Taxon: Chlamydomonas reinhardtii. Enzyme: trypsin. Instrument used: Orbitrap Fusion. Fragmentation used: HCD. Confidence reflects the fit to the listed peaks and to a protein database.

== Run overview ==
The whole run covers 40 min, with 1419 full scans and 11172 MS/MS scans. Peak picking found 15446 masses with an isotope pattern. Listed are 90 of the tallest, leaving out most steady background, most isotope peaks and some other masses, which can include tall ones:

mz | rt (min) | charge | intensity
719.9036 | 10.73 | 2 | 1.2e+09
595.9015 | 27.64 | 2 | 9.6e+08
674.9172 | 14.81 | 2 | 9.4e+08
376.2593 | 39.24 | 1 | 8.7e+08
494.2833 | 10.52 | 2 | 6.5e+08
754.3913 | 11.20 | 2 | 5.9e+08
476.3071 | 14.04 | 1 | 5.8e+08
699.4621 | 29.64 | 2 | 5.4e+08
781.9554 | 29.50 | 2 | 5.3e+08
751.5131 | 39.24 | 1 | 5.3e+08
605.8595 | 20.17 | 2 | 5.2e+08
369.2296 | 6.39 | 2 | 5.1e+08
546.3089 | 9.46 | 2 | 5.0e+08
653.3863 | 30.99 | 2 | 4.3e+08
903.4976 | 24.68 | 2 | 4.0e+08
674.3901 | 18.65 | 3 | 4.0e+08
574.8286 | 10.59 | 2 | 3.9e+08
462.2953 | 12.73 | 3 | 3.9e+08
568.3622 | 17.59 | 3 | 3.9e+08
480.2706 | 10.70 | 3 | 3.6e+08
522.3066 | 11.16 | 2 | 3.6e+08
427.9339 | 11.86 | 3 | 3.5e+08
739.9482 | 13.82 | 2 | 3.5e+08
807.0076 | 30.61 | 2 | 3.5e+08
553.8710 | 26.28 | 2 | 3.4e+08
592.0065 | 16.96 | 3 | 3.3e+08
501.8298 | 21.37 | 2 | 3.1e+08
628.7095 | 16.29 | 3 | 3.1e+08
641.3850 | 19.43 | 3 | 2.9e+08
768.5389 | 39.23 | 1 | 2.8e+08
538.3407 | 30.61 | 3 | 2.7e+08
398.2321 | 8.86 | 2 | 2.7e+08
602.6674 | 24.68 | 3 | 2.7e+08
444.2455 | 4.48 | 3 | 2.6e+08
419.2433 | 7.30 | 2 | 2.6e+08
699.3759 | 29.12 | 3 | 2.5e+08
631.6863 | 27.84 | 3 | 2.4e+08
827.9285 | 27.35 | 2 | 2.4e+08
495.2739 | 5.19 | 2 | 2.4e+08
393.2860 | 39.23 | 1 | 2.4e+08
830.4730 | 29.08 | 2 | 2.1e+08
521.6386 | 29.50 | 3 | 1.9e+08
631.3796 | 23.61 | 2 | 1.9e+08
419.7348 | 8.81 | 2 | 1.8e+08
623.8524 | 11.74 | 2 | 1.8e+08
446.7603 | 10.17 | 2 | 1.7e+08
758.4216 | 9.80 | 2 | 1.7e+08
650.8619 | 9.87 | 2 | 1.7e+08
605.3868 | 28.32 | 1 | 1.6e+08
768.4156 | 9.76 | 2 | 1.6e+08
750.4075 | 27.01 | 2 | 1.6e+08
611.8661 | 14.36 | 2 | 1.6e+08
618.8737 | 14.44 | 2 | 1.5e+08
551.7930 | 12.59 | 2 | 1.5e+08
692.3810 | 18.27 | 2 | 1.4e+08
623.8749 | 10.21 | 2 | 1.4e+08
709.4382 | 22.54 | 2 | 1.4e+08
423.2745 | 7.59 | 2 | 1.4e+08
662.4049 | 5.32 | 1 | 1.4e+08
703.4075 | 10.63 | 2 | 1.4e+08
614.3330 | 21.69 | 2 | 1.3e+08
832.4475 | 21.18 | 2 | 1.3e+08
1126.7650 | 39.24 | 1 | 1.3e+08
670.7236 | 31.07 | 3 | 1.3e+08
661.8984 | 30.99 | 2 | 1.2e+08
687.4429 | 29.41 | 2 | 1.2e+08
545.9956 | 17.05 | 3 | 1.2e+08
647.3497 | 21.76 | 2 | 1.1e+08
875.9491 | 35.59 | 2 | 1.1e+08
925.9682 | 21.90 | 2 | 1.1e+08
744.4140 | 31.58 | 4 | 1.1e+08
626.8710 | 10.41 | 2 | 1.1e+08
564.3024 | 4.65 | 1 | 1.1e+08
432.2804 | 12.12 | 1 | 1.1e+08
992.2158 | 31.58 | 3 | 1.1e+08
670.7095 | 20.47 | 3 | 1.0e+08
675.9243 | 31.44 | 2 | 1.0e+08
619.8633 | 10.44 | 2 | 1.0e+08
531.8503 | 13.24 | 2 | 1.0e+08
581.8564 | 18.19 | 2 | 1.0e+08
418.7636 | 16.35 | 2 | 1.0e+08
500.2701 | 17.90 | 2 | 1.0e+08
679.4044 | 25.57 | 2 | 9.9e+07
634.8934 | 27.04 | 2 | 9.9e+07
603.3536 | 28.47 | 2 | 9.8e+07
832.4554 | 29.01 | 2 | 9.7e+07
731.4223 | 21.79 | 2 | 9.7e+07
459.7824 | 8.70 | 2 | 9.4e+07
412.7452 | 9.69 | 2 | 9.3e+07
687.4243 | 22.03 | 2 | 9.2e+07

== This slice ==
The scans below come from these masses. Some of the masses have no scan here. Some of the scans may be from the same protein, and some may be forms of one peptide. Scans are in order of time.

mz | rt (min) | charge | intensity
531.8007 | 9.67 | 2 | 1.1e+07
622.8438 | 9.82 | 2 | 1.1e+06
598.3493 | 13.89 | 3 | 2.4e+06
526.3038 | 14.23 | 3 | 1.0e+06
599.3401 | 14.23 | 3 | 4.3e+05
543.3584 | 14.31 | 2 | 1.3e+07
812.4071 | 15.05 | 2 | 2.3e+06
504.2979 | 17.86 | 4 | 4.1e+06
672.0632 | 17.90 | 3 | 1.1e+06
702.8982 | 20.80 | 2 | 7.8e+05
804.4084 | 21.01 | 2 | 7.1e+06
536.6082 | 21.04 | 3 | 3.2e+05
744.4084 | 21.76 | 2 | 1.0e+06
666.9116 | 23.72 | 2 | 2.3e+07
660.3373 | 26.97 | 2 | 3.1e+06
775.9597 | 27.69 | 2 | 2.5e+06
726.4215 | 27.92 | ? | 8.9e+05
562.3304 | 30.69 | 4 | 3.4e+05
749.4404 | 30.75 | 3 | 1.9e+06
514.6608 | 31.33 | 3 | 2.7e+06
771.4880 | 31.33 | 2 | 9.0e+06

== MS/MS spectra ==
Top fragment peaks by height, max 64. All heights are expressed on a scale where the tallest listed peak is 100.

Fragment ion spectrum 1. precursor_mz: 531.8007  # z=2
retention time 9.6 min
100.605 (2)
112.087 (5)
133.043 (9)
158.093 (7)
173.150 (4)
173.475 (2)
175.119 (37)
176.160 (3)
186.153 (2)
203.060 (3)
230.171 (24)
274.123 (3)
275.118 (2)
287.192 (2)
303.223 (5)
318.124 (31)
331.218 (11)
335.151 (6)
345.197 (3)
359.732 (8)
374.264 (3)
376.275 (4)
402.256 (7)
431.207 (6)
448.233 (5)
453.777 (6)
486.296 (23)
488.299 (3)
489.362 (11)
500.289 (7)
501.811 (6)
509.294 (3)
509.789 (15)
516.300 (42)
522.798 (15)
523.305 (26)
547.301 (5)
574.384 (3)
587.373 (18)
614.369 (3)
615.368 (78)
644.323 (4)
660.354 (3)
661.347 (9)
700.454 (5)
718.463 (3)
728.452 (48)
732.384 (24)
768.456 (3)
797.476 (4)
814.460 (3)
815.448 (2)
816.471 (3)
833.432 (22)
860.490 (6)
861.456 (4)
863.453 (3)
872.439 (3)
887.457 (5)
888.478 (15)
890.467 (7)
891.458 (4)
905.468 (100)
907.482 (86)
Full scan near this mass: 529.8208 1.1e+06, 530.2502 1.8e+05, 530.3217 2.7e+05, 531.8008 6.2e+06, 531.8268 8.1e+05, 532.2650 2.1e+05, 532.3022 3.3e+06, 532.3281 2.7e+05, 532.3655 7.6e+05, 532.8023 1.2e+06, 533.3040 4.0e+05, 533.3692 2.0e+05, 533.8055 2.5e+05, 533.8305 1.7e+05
What it could be: {"[TMT6plex]-TANVIC[Carbamidomethyl]R": "99%"}
Labelled peaks: R-NH3 immonium = 112.087, C(cam) immonium = 133.043, y1-NH3 = 158.093, y1 = 175.119, cleaved tag = 230.171, int(IC[Carbamidomethyl]) = 274.123, a1 = 303.223, y2-NH3 = 318.124, b1 = 331.218, y2 = 335.151, a2 = 374.264, b2 = 402.256, y3-NH3 = 431.207, y3 = 448.233, a3 = 488.299, b3 = 516.300, parent-H2O++ = 522.798, y4 = 547.301, a4 = 587.373, b4 = 615.368, y5-NH3 = 644.323, y5 = 661.347, a5 = 700.454, b5 = 728.452, y6 = 732.384, a6 = 860.490, b6 = 888.478

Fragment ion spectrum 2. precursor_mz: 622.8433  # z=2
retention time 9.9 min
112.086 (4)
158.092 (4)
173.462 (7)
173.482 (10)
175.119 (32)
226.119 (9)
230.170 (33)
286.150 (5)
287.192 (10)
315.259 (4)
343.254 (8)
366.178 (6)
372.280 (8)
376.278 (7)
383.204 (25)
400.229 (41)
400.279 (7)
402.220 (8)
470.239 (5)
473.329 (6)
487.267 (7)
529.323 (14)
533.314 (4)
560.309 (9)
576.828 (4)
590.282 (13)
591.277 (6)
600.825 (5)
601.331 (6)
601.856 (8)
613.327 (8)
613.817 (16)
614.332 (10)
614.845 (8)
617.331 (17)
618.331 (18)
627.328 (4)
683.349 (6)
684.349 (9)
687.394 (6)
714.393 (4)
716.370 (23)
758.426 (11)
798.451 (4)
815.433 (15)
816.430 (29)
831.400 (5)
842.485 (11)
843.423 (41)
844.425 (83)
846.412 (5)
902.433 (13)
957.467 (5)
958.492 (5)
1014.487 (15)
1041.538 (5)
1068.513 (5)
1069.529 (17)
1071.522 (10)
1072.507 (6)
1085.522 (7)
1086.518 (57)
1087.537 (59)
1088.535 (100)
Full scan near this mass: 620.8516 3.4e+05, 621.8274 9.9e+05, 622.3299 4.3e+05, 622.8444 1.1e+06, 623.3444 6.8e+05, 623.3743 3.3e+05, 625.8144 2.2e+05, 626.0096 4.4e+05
What it could be: {"[TMT6plex]-LADGTAPGTGR": "90%"}
Labelled peaks: R-NH3 immonium = 112.086, y1-NH3 = 158.092, y1 = 175.119, cleaved tag = 230.170, a1 = 315.259, b1 = 343.254, y5-NH3 = 470.239, y5 = 487.267, b3 = 529.323, parent-NH3++ = 614.332, b5 = 687.394, y8 = 716.370, b6 = 758.426, y9 = 831.400, y10 = 902.433
Likely co-fragmented peptide: [TMT6plex]-GLC[Carbamidomethyl]GPEPQR/2 at m/z 621.83, with y3 = 400.229, b2 = 400.279, b3 = 560.309, b4 = 617.331, y6 = 683.349, b6 = 843.423

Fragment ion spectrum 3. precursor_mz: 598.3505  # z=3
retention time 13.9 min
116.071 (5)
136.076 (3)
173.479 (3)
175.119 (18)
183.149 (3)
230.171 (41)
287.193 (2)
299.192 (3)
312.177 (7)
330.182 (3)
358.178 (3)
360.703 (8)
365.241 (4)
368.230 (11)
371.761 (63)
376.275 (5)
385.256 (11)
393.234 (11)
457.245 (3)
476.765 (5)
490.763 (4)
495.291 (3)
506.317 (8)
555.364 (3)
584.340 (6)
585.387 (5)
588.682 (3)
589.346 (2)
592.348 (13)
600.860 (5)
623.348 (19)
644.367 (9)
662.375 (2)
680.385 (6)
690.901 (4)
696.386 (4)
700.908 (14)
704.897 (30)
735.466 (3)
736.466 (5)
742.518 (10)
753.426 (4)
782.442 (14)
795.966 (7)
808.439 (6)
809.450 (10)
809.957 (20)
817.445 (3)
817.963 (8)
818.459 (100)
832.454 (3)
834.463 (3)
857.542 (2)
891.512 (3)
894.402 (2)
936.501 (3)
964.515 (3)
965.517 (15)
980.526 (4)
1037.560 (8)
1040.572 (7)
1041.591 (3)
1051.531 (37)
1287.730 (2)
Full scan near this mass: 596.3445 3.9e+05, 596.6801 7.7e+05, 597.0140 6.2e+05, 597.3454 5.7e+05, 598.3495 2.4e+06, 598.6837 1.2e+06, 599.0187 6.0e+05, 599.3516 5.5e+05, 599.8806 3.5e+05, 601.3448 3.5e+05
What it could be: {"[TMT6plex]-YISSQQDK[TMT6plex]PIR": "99%"}
Labelled peaks: Y immonium = 136.076, y1 = 175.119, cleaved tag = 230.171, a1 = 365.241, y3-NH3 = 368.230, y4++ = 371.761, y3 = 385.256, b1 = 393.234, b2 = 506.317, parent-H2O+++ = 592.348, y9++ = 644.367, b4-H2O = 662.375, b4 = 680.385, b8-NH3++ = 696.386, y10++ = 700.908, b8++ = 704.897, y4 = 742.518, b9++ = 753.426, b5 = 808.439, b10++ = 809.957, y5 = 857.542, b6 = 936.501, b7 = 1051.531, y9 = 1287.730

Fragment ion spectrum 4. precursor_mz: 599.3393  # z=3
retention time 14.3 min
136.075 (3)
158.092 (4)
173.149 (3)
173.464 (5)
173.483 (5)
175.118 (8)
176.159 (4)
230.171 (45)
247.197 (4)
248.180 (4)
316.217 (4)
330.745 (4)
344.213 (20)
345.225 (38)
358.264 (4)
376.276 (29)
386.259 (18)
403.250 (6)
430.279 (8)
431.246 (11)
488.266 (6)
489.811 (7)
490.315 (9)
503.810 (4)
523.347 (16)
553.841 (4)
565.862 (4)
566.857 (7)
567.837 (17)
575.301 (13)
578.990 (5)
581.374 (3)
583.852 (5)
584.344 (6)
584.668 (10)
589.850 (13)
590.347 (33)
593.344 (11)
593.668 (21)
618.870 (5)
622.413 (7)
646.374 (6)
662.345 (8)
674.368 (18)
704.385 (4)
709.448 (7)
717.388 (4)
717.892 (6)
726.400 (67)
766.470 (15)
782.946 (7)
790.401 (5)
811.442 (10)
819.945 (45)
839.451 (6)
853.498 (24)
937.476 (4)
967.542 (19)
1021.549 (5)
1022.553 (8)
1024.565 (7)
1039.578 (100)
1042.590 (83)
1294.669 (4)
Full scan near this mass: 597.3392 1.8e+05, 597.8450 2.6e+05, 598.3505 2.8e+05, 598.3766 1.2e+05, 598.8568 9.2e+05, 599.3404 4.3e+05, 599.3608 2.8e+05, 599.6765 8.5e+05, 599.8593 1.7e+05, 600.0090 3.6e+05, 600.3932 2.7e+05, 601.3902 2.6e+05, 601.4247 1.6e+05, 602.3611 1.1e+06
What it could be: {"[TMT6plex]-K[TMT6plex]TGNFQTTDLGR": "98%"}
Labelled peaks: y1-NH3 = 158.092, y1 = 175.118, cleaved tag = 230.171, y3 = 345.225, b4++ = 430.279, b5++ = 503.810, b6++ = 567.837, parent-H2O+++ = 593.344, parent-NH3+++ = 593.668, y6 = 662.345, b9-H2O++ = 717.388, b9-NH3++ = 717.892, b9++ = 726.400, b10++ = 782.946, y7 = 790.401, b11++ = 811.442, y8 = 937.476
Likely co-fragmented peptide: [TMT6plex]-NSGSVFK[TMT6plex]/2 at m/z 598.86, with y1 = 376.276, b2 = 431.246, b3 = 488.266, y2 = 523.347, b4 = 575.301, y3 = 622.413, b5 = 674.368, y4 = 709.448, y5 = 766.470, y6 = 853.498

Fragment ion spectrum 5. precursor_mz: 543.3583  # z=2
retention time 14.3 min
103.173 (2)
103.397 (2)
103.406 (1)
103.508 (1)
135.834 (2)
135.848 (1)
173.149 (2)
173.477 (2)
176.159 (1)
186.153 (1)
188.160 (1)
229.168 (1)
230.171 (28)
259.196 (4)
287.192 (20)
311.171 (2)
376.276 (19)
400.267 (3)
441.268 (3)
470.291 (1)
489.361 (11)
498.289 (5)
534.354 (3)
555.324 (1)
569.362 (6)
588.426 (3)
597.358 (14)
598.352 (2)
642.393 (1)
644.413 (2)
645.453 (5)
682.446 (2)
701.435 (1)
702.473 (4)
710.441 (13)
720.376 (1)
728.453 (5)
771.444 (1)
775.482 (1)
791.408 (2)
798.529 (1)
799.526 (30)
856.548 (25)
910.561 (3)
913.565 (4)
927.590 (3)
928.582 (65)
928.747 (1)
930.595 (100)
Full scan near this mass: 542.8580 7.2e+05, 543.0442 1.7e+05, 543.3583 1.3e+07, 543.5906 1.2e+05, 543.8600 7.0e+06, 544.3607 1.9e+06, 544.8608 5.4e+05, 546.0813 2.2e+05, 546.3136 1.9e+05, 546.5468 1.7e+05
What it could be: {"[TMT6plex]-GPGGVIK[TMT6plex]": "99%"}
Labelled peaks: cleaved tag = 230.171, a1 = 259.196, b1 = 287.192, int(PGGV) = 311.171, y1 = 376.276, y6++ = 400.267, b3 = 441.268, a4 = 470.291, y2 = 489.361, b4 = 498.289, parent-H2O++ = 534.354, a5 = 569.362, y3 = 588.426, b5 = 597.358, y4 = 645.453, a6 = 682.446, y5 = 702.473, b6 = 710.441, y6 = 799.526

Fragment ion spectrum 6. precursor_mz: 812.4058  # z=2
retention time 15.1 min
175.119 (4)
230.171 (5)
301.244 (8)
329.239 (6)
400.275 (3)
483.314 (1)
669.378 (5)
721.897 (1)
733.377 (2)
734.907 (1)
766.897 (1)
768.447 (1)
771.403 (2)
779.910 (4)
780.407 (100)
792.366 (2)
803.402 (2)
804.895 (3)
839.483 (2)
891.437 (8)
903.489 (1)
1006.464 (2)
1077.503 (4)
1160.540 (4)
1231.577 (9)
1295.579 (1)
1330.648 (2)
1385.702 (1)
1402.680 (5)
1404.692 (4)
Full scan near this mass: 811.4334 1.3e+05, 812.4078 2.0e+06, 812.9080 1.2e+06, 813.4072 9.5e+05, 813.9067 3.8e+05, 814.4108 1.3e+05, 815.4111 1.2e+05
What it could be: {"[TMT6plex]-VAM[Oxidation]ADVAC[Carbamidomethyl]SGLER": "99%"}
Labelled peaks: y1 = 175.119, cleaved tag = 230.171, a1 = 301.244, b1 = 329.239, b2 = 400.275, b3-CH4SO = 483.314, b5-CH4SO = 669.378, b5 = 733.377, b6-CH4SO = 768.447, parent-CH4SO++ = 780.407, y7 = 792.366, parent-H2O++ = 803.402, b7-CH4SO = 839.483, y8 = 891.437, b7 = 903.489, y9 = 1006.464, y10 = 1077.503, y11-CH4SO = 1160.540, y12-CH4SO = 1231.577, y12 = 1295.579, b12-CH4SO = 1385.702

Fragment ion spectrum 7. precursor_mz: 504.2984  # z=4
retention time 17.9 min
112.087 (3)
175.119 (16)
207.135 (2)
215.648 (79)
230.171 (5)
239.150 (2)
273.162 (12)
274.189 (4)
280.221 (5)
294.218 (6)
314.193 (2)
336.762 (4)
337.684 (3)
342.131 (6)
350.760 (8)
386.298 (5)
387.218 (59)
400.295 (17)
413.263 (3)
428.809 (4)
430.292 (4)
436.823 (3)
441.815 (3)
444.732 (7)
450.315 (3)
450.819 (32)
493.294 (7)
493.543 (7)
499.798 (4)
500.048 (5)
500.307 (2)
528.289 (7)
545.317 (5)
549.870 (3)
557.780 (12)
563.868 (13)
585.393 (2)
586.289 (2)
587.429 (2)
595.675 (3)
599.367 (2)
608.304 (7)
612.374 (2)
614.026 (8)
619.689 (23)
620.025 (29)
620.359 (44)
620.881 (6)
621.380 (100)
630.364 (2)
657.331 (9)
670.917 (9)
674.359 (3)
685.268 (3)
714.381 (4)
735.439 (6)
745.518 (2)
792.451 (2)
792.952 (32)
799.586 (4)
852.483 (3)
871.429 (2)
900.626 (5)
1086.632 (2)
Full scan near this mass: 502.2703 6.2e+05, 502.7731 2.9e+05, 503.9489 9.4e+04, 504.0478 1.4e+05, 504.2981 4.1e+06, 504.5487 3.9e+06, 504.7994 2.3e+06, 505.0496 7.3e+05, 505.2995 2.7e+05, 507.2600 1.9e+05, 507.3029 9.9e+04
What it could be: {"[TMT6plex]-K[TMT6plex]LVTPEDVEDVRR": "99%"}
Labelled peaks: R-NH3 immonium = 112.087, y1 = 175.119, y3-NH3++ = 207.135, y3++ = 215.648, cleaved tag = 230.171, y4++ = 273.162, b1++ = 294.218, y2-NH3 = 314.193, y5++ = 337.684, int(PED) = 342.131, b2++ = 350.760, y6++ = 387.218, b3++ = 400.295, y3-NH3 = 413.263, y3 = 430.292, b4-H2O++ = 441.815, y7++ = 444.732, b4++ = 450.819, parent-H2O++++ = 499.798, parent-H2O++++ 13C = 500.048, y4-NH3 = 528.289, y4 = 545.317, y9++ = 557.780, b6++ = 563.868, b1 = 587.429, y10++ = 608.304, b7-H2O++ = 612.374, b12+++ = 614.026, b7++ = 621.380, y5-NH3 = 657.331, b8++ = 670.917, y5 = 674.359, int(PEDVED) = 685.268, y12++ = 714.381, b9++ = 735.439, b10++ = 792.952, b3 = 799.586, y7-NH3 = 871.429, b4 = 900.626

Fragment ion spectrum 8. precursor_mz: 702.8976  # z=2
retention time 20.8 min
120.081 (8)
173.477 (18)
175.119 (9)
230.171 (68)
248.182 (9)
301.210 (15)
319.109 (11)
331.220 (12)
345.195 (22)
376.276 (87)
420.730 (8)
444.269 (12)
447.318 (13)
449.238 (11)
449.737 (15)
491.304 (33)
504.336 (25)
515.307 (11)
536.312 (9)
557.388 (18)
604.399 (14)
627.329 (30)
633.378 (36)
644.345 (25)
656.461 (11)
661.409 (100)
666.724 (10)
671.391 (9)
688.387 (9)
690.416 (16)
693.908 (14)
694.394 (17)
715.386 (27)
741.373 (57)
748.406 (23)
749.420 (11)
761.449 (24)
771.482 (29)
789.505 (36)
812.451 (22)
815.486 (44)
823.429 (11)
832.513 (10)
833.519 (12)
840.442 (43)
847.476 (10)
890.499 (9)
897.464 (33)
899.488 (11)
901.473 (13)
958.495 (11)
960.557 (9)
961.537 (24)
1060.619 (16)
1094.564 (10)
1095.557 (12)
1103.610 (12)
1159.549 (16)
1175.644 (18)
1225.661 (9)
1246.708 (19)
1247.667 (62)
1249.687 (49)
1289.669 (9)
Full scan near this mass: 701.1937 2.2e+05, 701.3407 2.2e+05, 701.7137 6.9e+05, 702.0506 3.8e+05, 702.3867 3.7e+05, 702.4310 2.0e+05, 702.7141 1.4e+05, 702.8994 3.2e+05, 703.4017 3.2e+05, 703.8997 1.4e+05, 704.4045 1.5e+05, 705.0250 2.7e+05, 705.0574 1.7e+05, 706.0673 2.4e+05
What it could be: {"[TMT6plex]-DVAEAWGAK[TMT6plex]": "99%"}
Labelled peaks: cleaved tag = 230.171, b1 = 345.195, y1 = 376.276, b2 = 444.269, y2 = 447.318, y3 = 504.336, b3 = 515.307, b4 = 644.345, y4 = 690.416, parent-H2O++ = 693.908, parent-NH3++ = 694.394, b5 = 715.386, y5 = 761.449, y6 = 890.499, b6 = 901.473, b7 = 958.495, y7 = 961.537, y8 = 1060.619

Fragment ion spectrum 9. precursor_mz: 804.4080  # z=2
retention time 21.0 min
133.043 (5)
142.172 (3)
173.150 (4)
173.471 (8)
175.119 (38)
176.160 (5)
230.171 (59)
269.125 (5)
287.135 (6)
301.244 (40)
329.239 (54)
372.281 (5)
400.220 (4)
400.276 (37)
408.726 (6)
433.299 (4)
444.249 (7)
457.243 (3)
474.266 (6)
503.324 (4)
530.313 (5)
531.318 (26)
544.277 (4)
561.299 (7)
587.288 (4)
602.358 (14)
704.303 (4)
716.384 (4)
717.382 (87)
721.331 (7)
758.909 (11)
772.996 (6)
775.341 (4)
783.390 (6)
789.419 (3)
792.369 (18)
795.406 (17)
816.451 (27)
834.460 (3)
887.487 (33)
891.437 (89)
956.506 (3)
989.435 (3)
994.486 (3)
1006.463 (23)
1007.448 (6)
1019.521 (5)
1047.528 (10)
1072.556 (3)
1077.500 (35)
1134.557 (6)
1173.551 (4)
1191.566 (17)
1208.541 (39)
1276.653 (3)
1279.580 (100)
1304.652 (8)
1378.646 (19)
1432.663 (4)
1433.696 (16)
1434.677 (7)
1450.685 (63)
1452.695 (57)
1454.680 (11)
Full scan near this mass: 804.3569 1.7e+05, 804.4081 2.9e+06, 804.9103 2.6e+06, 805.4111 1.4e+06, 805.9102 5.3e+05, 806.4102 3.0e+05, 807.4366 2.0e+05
Compared with scan 6, the neutral mass is about 16.00 Da lighter. Recurring here: that scan's b1, b2, y1, y7, y8, y9 and y10. Shifted by that mass: that scan's b5 to 717.382, b7 to 887.487, y12 to 1279.580.
What it could be: {"[TMT6plex]-VAMADVAC[Carbamidomethyl]SGLER": "99%"}
Labelled peaks: C(cam) immonium = 133.043, y1 = 175.119, cleaved tag = 230.171, y2-NH3 = 287.135, a1 = 301.244, b1 = 329.239, a2 = 372.281, y3-NH3 = 400.220, b2 = 400.276, y4-NH3 = 457.243, y4 = 474.266, a3 = 503.324, b3 = 531.318, y5-NH3 = 544.277, y5 = 561.299, b4 = 602.358, y6-NH3 = 704.303, b5 = 717.382, y6 = 721.331, y7-NH3 = 775.341, y7 = 792.369, parent-H2O++ = 795.406, b6 = 816.451, b7 = 887.487, y8 = 891.437, y9-NH3 = 989.435, y9 = 1006.463, y10 = 1077.500, b9 = 1134.557, b10-H2O = 1173.551, b10 = 1191.566, y11 = 1208.541, a11 = 1276.653, y12 = 1279.580, b11 = 1304.652, b12 = 1433.696

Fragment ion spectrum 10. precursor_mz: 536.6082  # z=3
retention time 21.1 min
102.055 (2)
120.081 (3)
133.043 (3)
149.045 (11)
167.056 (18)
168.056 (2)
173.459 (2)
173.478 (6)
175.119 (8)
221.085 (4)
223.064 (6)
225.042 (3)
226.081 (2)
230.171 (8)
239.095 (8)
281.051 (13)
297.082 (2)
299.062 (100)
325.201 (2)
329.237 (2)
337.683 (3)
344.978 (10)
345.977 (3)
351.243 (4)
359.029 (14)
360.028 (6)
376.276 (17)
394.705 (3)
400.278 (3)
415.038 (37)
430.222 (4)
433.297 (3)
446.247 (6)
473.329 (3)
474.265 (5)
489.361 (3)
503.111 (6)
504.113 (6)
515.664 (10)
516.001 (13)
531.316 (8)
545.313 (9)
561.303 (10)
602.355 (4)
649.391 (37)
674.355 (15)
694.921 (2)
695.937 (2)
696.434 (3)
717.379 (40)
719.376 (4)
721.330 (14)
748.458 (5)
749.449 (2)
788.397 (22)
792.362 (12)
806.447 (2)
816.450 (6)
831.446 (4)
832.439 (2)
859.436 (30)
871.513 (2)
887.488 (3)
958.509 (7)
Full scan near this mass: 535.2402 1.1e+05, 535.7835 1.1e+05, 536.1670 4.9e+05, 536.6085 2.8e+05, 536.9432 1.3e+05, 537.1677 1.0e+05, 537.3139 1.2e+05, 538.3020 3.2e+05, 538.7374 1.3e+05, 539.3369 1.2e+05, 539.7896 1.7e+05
Same neutral mass as scan 9, at another charge and at about the same time. Recurring here: scan 9's b5, b6, b7, y1, y4, y5, y6 and y7.
What it could be: {"[TMT6plex]-VAMADVAC[Carbamidomethyl]SGLER": "99%"}
Labelled peaks: E immonium = 102.055, C(cam) immonium = 133.043, y1 = 175.119, cleaved tag = 230.171, b1 = 329.237, b2 = 400.278, y4 = 474.265, b3 = 531.316, y5 = 561.303, b4 = 602.355, b5 = 717.379, y6 = 721.330, y7 = 792.362, b6 = 816.450, b7 = 887.488
Likely co-fragmented peptide: [TMT6plex]-TDVENAVLC[Carbamidomethyl]K[TMT6plex]/3 at m/z 536.30, with y1 = 376.276, b2 = 446.247, b3 = 545.313, y3 = 649.391, b4 = 674.355, y4 = 748.458, b5 = 788.397, b6 = 859.436, b7 = 958.509

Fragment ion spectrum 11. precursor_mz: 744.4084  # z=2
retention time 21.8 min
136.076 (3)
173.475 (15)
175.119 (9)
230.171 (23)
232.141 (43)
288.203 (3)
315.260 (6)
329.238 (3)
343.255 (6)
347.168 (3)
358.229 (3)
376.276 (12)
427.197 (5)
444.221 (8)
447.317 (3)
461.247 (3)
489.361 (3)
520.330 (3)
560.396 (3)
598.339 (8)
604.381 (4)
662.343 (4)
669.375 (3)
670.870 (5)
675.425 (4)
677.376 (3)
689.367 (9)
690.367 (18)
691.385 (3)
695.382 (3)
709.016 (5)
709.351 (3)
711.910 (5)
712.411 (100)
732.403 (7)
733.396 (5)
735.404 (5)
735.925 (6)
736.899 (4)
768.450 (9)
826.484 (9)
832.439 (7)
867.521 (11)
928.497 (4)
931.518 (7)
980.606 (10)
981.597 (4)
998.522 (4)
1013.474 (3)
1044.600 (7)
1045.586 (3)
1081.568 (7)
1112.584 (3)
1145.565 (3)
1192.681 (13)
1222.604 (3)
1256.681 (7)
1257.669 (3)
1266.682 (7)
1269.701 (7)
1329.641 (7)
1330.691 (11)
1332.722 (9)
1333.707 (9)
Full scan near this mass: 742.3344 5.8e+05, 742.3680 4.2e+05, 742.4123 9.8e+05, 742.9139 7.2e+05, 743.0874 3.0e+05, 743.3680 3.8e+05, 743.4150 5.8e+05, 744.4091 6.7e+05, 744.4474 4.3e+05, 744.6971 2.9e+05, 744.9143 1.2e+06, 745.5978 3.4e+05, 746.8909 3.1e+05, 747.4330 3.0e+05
What it could be: {"[TMT6plex]-LM[Oxidation]GDAVVLPN[Deamidated]GR": "99%"}
Labelled peaks: y1 = 175.119, cleaved tag = 230.171, y2 = 232.141, a1 = 315.260, b1 = 343.255, y3 = 347.168, y4-NH3 = 427.197, y4 = 444.221, b4-CH4SO = 598.339, b4 = 662.343, b5-CH4SO = 669.375, parent-CH4SO++ = 712.411, parent-H2O++ = 735.404, b6-CH4SO = 768.450, y8 = 826.484, b6 = 832.439, b7-CH4SO = 867.521, b7 = 931.518, b8-CH4SO = 980.606, y10 = 998.522, b8 = 1044.600, y11-CH4SO = 1081.568, y11 = 1145.565, b10-CH4SO = 1192.681, b10 = 1256.681

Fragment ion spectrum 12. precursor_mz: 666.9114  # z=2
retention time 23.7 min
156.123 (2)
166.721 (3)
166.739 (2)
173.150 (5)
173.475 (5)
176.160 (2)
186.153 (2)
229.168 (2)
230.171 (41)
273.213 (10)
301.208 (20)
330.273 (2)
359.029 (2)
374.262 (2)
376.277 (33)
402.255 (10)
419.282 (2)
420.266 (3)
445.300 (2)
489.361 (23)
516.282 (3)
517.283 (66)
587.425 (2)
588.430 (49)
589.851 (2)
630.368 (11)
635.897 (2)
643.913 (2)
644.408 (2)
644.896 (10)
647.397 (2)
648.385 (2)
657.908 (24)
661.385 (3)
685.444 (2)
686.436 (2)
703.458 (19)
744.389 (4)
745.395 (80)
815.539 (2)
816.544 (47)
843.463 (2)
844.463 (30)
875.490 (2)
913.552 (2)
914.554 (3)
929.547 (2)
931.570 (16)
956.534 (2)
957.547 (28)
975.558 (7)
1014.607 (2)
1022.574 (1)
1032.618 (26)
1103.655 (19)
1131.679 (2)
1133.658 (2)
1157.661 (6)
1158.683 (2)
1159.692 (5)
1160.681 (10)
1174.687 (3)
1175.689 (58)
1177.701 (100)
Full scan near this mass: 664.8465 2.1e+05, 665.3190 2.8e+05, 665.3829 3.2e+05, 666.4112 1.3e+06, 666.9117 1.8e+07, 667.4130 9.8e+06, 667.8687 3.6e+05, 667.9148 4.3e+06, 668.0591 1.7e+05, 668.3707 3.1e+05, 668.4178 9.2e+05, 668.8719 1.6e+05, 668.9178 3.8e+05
What it could be: {"[TMT6plex]-ATDLDVLK[TMT6plex]": "99%"}
Labelled peaks: cleaved tag = 230.171, a1 = 273.213, b1 = 301.208, a2 = 374.262, y1 = 376.277, b2 = 402.255, y2 = 489.361, b3 = 517.283, y3 = 588.430, b4 = 630.368, parent-H2O++ = 657.908, y4-H2O = 685.444, y4-NH3 = 686.436, y4 = 703.458, b5 = 745.395, y5 = 816.544, b6 = 844.463, y6-H2O = 913.552, a7 = 929.547, y6 = 931.570, b7 = 957.547, y7-H2O = 1014.607, y7 = 1032.618

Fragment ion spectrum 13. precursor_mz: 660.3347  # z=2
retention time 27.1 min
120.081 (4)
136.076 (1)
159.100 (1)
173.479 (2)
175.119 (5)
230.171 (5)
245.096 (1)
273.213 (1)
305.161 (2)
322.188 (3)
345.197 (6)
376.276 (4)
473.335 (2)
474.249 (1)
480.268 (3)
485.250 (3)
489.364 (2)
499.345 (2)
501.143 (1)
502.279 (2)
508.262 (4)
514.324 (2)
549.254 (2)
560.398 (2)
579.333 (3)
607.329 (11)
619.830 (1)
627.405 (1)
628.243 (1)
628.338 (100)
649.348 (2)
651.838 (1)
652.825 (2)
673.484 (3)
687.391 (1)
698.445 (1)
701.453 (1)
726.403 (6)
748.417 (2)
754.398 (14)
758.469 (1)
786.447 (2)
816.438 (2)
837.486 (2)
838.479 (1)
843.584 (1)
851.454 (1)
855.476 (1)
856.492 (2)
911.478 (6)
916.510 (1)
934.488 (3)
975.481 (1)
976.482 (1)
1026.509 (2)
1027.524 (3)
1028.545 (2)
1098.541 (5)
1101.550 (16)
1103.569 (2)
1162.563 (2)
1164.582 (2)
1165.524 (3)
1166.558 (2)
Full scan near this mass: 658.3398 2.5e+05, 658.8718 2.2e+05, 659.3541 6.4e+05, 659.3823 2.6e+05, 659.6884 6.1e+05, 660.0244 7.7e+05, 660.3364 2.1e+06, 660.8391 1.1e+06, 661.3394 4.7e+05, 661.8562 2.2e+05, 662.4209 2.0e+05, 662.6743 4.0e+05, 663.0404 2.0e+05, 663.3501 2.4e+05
What it could be: {"[TMT6plex]-DYVFPM[Oxidation]FR": "99%"}
Labelled peaks: F immonium = 120.081, Y immonium = 136.076, y1 = 175.119, cleaved tag = 230.171, y2-NH3 = 305.161, y2 = 322.188, b1 = 345.197, a2 = 480.268, y4-CH4SO = 502.279, b2 = 508.262, y4-NH3 = 549.254, a3 = 579.333, b3 = 607.329, parent-CH4SO++ = 628.338, y5-CH4SO = 649.348, a4 = 726.403, y6-CH4SO = 748.417, b4 = 754.398, b5 = 851.454, y7-CH4SO = 911.478, b6-CH4SO = 934.488, y7 = 975.481, y7 13C = 976.482

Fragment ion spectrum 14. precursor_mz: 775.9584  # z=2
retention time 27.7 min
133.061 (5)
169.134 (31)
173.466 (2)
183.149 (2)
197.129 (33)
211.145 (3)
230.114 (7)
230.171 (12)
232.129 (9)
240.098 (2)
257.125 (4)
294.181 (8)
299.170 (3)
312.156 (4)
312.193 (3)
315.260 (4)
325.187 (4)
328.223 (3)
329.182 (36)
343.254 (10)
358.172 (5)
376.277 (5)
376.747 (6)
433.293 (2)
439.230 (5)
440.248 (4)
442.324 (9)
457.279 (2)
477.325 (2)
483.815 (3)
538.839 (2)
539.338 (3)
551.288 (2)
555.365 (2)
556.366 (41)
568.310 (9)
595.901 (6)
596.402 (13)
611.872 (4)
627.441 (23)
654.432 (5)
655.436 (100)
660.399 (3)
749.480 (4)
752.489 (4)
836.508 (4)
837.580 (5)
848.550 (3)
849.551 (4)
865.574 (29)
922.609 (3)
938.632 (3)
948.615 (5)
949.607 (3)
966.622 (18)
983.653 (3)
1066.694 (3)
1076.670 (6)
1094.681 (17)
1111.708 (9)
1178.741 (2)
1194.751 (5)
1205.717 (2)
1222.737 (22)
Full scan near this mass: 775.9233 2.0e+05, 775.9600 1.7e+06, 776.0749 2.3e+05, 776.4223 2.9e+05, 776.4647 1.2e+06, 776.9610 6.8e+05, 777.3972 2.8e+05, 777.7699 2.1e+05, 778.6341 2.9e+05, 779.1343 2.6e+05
What it could be: {"[TMT6plex]-LVNVPLTQQPVN": "99%"}
Labelled peaks: y1 = 133.061, int(VP-CO) = 169.134, int(PL-CO) = 183.149, int(VP) = 197.129, int(PL) = 211.145, int(TQ) = 230.114, cleaved tag = 230.171, y2 = 232.129, int(QQ) = 257.125, int(PLT-H2O) = 294.181, y3-NH3 = 312.156, int(PLT) = 312.193, a1 = 315.260, int(QPV) = 325.187, y3 = 329.182, b1 = 343.254, int(TQQ) = 358.172, y4-H2O = 439.230, int(PLTQ) = 440.248, b2 = 442.324, b3-NH3 = 539.338, b3 = 556.366, int(PLTQQ) = 568.310, a4 = 627.441, b4 = 655.436, b5 = 752.489, a6 = 837.580, b6-NH3 = 848.550, b6 = 865.574, a7 = 938.632, b7-H2O = 948.615, b7 = 966.622, b8-H2O = 1076.670, b8 = 1094.681, a9 = 1194.751, b9-NH3 = 1205.717, b9 = 1222.737

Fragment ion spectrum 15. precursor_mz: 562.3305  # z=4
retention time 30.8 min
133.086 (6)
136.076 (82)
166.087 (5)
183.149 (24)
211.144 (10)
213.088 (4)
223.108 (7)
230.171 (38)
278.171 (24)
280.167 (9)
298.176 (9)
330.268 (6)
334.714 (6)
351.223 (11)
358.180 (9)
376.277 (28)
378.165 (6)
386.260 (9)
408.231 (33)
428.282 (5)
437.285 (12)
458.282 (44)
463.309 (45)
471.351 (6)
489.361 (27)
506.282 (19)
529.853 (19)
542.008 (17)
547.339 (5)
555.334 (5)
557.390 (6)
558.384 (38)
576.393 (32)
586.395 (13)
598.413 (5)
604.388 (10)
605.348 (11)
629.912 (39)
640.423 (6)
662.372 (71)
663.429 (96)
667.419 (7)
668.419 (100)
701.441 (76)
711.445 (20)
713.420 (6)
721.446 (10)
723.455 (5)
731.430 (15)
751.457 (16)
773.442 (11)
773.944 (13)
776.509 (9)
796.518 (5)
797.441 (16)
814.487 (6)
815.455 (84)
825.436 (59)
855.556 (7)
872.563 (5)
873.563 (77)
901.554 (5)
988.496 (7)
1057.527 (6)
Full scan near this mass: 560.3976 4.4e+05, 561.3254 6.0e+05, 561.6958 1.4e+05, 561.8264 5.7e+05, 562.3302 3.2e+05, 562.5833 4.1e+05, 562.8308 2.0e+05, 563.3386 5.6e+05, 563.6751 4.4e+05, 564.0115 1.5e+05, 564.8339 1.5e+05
What it could be: {"[TMT6plex]-FEVGYYSLK[TMT6plex]PDIK[TMT6plex]": "99%"}
Labelled peaks: Y immonium = 136.076, cleaved tag = 230.171, y4++ = 351.223, y1 = 376.277, y2-H2O = 471.351, y2 = 489.361, b2 = 506.282, y5++ = 529.853, int(SLK[TMT6plex]) = 558.384, y6++ = 586.395, y3 = 604.388, b3 = 605.348, y7++ = 629.912, b4 = 662.372, y4 = 701.441, y8++ = 711.445, int(YSLK[TMT6plex]) = 721.446, b9++ = 773.442, b9++ 13C = 773.944, a5 = 797.441, b5 = 825.436, b6 = 988.496, b7-H2O = 1057.527

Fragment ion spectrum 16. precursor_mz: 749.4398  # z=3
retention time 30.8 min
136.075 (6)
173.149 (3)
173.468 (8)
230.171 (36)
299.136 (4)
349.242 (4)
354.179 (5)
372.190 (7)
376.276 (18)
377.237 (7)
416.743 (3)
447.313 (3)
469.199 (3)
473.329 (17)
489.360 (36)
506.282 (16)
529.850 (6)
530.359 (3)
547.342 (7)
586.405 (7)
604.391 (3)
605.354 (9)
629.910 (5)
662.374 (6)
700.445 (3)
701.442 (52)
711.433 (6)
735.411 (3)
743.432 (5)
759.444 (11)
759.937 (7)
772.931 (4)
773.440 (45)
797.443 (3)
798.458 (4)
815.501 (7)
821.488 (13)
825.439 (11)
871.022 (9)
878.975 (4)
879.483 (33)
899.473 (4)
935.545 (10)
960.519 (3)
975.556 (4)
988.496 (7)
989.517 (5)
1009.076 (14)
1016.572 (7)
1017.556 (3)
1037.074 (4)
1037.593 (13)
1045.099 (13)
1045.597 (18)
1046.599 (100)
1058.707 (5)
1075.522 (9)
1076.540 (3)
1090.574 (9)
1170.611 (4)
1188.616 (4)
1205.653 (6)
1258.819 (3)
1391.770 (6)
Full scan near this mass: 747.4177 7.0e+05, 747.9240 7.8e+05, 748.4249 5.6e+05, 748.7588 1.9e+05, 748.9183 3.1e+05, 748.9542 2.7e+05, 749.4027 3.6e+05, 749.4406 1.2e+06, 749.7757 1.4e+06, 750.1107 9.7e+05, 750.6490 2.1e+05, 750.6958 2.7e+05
Same neutral mass as scan 15, in a different charge state and at about the same time. Shared peaks include scan 15's y1, y2, y3, y4, y5++, y6++, y7++ and y8++.
What it could be: {"[TMT6plex]-FEVGYYSLK[TMT6plex]PDIK[TMT6plex]": "99%"}
Labelled peaks: Y immonium = 136.075, cleaved tag = 230.171, a1 = 349.242, y1 = 376.276, b1 = 377.237, y2 = 489.360, b2 = 506.282, y5++ = 529.850, y6++ = 586.405, y3 = 604.391, b3 = 605.354, y7++ = 629.910, b4 = 662.374, y4 = 701.442, y8++ = 711.433, parent-H2O+++ = 743.432, b9++ = 773.440, a5 = 797.443, y10++ = 821.488, b5 = 825.439, y11++ = 871.022, b11++ = 879.483, y12++ = 935.545, b6 = 988.496, y5 = 1058.707, b7 = 1075.522, b8-H2O = 1170.611, b8 = 1188.616, y7 = 1258.819

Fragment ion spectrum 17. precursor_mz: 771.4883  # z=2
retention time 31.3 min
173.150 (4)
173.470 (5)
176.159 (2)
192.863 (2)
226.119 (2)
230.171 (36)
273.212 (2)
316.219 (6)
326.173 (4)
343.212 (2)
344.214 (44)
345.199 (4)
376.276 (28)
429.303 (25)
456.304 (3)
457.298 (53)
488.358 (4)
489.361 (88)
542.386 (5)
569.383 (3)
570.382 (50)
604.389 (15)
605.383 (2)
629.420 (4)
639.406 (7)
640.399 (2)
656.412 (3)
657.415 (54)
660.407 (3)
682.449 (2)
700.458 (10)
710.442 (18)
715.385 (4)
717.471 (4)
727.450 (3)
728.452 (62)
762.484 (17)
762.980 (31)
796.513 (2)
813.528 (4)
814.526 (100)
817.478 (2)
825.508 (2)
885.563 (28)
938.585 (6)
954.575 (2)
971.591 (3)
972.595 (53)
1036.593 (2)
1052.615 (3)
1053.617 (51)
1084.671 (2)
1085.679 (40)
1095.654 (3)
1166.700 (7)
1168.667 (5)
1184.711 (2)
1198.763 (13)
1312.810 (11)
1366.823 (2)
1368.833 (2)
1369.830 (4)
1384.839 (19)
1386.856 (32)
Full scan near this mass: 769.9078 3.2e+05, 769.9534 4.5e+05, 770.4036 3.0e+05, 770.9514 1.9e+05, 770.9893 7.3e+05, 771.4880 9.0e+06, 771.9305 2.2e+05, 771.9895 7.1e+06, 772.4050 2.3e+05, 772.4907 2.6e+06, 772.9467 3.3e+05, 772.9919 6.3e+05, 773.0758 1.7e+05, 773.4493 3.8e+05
What it could be: {"[TMT6plex]-NILSAPLDLK[TMT6plex]": "99%"}
Labelled peaks: cleaved tag = 230.171, a1 = 316.219, int(PLD) = 326.173, b1 = 344.214, y1 = 376.276, a2 = 429.303, b2 = 457.298, y2 = 489.361, a3 = 542.386, b3 = 570.382, y3 = 604.389, a4 = 629.420, b4-H2O = 639.406, b4 = 657.415, a5 = 700.458, b5-H2O = 710.442, y4 = 717.471, b5 = 728.452, parent-H2O++ = 762.484, parent-NH3++ = 762.980, y5-H2O = 796.513, y5 = 814.526, b6 = 825.508, y6 = 885.563, b7 = 938.585, y7 = 972.595, b8-NH3 = 1036.593, b8 = 1053.617, y8 = 1085.679, b9 = 1166.700, y9 = 1198.763

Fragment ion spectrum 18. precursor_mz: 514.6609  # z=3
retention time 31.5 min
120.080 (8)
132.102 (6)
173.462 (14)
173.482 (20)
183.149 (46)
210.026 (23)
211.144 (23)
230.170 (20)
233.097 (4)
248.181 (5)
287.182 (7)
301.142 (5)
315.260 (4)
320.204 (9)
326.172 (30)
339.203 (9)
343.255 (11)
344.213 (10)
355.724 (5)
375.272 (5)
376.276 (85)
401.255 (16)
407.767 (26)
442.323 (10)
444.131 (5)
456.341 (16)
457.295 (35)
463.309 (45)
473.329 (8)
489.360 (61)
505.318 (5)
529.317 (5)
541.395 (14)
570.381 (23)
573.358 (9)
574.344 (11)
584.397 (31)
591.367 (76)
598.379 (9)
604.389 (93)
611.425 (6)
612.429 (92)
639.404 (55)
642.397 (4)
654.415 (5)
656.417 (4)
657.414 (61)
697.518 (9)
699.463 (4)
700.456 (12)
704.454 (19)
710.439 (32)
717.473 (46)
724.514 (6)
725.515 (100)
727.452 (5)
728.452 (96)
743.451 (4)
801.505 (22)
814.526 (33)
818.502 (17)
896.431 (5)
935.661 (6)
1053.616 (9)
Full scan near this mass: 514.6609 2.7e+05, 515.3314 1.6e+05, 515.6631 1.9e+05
The same neutral mass as scan 17, at another charge and at about the same time. The peaks in common include scan 17's b4, b5, b8, y1, y2, y3, y4 and y5.
What it could be: {"[TMT6plex]-NILSAPLDLK[TMT6plex]": "99%"}
Labelled peaks: int(PL-CO) = 183.149, int(PL) = 211.144, cleaved tag = 230.170, int(PLD) = 326.172, b1 = 344.213, y1 = 376.276, y5++ = 407.767, b2 = 457.295, y2 = 489.360, b3 = 570.381, y9-NH3++ = 591.367, y3 = 604.389, b4-H2O = 639.404, b4 = 657.414, y4-H2O = 699.463, a5 = 700.456, b5-H2O = 710.439, y4 = 717.473, b5 = 728.452, y5 = 814.526, b8 = 1053.616

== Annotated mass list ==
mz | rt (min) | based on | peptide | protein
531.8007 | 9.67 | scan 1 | [TMT6plex]-TANVIC[Carbamidomethyl]R | SRCR domain-containing protein (A0A2K3D9D1)
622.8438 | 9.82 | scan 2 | [TMT6plex]-LADGTAPGTGR | SRCR domain-containing protein (A0A2K3D9D1)
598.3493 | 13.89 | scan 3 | [TMT6plex]-YISSQQDK[TMT6plex]PIR | Uncharacterized protein (A0A2K3CS00)
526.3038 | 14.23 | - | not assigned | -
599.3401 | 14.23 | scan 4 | [TMT6plex]-K[TMT6plex]TGNFQTTDLGR | Uncharacterized protein (A0A2K3CS00)
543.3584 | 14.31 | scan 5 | [TMT6plex]-GPGGVIK[TMT6plex] | Calcium-dependent protein kinase (A0A2K3CND8)
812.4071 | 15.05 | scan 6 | [TMT6plex]-VAM[Oxidation]ADVAC[Carbamidomethyl]SGLER | SRCR domain-containing protein (A0A2K3D9D1)
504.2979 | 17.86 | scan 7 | [TMT6plex]-K[TMT6plex]LVTPEDVEDVRR | Calcium-dependent protein kinase (A0A2K3CND8)
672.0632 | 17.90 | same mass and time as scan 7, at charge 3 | [TMT6plex]-K[TMT6plex]LVTPEDVEDVRR | Calcium-dependent protein kinase (A0A2K3CND8)
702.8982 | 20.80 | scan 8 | [TMT6plex]-DVAEAWGAK[TMT6plex] | Uncharacterized protein (A0A2K3CS00)
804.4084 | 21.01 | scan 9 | [TMT6plex]-VAMADVAC[Carbamidomethyl]SGLER | SRCR domain-containing protein (A0A2K3D9D1)
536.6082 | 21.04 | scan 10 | [TMT6plex]-VAMADVAC[Carbamidomethyl]SGLER | SRCR domain-containing protein (A0A2K3D9D1)
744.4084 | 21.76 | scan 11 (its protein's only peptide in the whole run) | [TMT6plex]-LM[Oxidation]GDAVVLPN[Deamidated]GR | FAS1 domain-containing protein (A0A2K3CSC7) (rests on one peptide)
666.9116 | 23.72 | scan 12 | [TMT6plex]-ATDLDVLK[TMT6plex] | Calcium-dependent protein kinase (A0A2K3CND8)
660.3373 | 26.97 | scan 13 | [TMT6plex]-DYVFPM[Oxidation]FR | argininosuccinate synthase (A8J506)
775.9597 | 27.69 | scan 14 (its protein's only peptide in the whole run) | [TMT6plex]-LVNVPLTQQPVN | Uncharacterized protein (A0A2K3DP79) (rests on one peptide)
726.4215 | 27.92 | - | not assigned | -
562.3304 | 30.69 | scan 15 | [TMT6plex]-FEVGYYSLK[TMT6plex]PDIK[TMT6plex] | argininosuccinate synthase (A8J506)
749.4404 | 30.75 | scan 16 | [TMT6plex]-FEVGYYSLK[TMT6plex]PDIK[TMT6plex] | argininosuccinate synthase (A8J506)
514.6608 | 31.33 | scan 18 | [TMT6plex]-NILSAPLDLK[TMT6plex] | Calcium-dependent protein kinase (A0A2K3CND8)
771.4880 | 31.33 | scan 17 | [TMT6plex]-NILSAPLDLK[TMT6plex] | Calcium-dependent protein kinase (A0A2K3CND8)

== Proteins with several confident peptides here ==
- Scans 1, 2, 6, 9 and 10: 3 peptides of SRCR domain-containing protein (CHLRE_10g423850v5, A0A2K3D9D1). These scans cover residues 67-73, 141-151 and 205-217 of its 778 residues.
- Scans 3, 4 and 8: 3 peptides of Uncharacterized protein (CHLRE_17g744147v5, A0A2K3CS00). These scans cover residues 991-1002, 1409-1417 and 1497-1507 of its 2168 residues.
- Scans 5, 7, 12, 17 and 18: 4 peptides of Calcium-dependent protein kinase (CHLRE_19g750597v5, A0A2K3CND8). These scans cover residues 69-81, 170-176, 245-254 and 471-478 of its 541 residues.
- Scans 13, 15 and 16: 2 peptides of argininosuccinate synthase (CHLRE_09g416050v5, A8J506). These scans cover residues 108-115 and 165-177 of its 441 residues.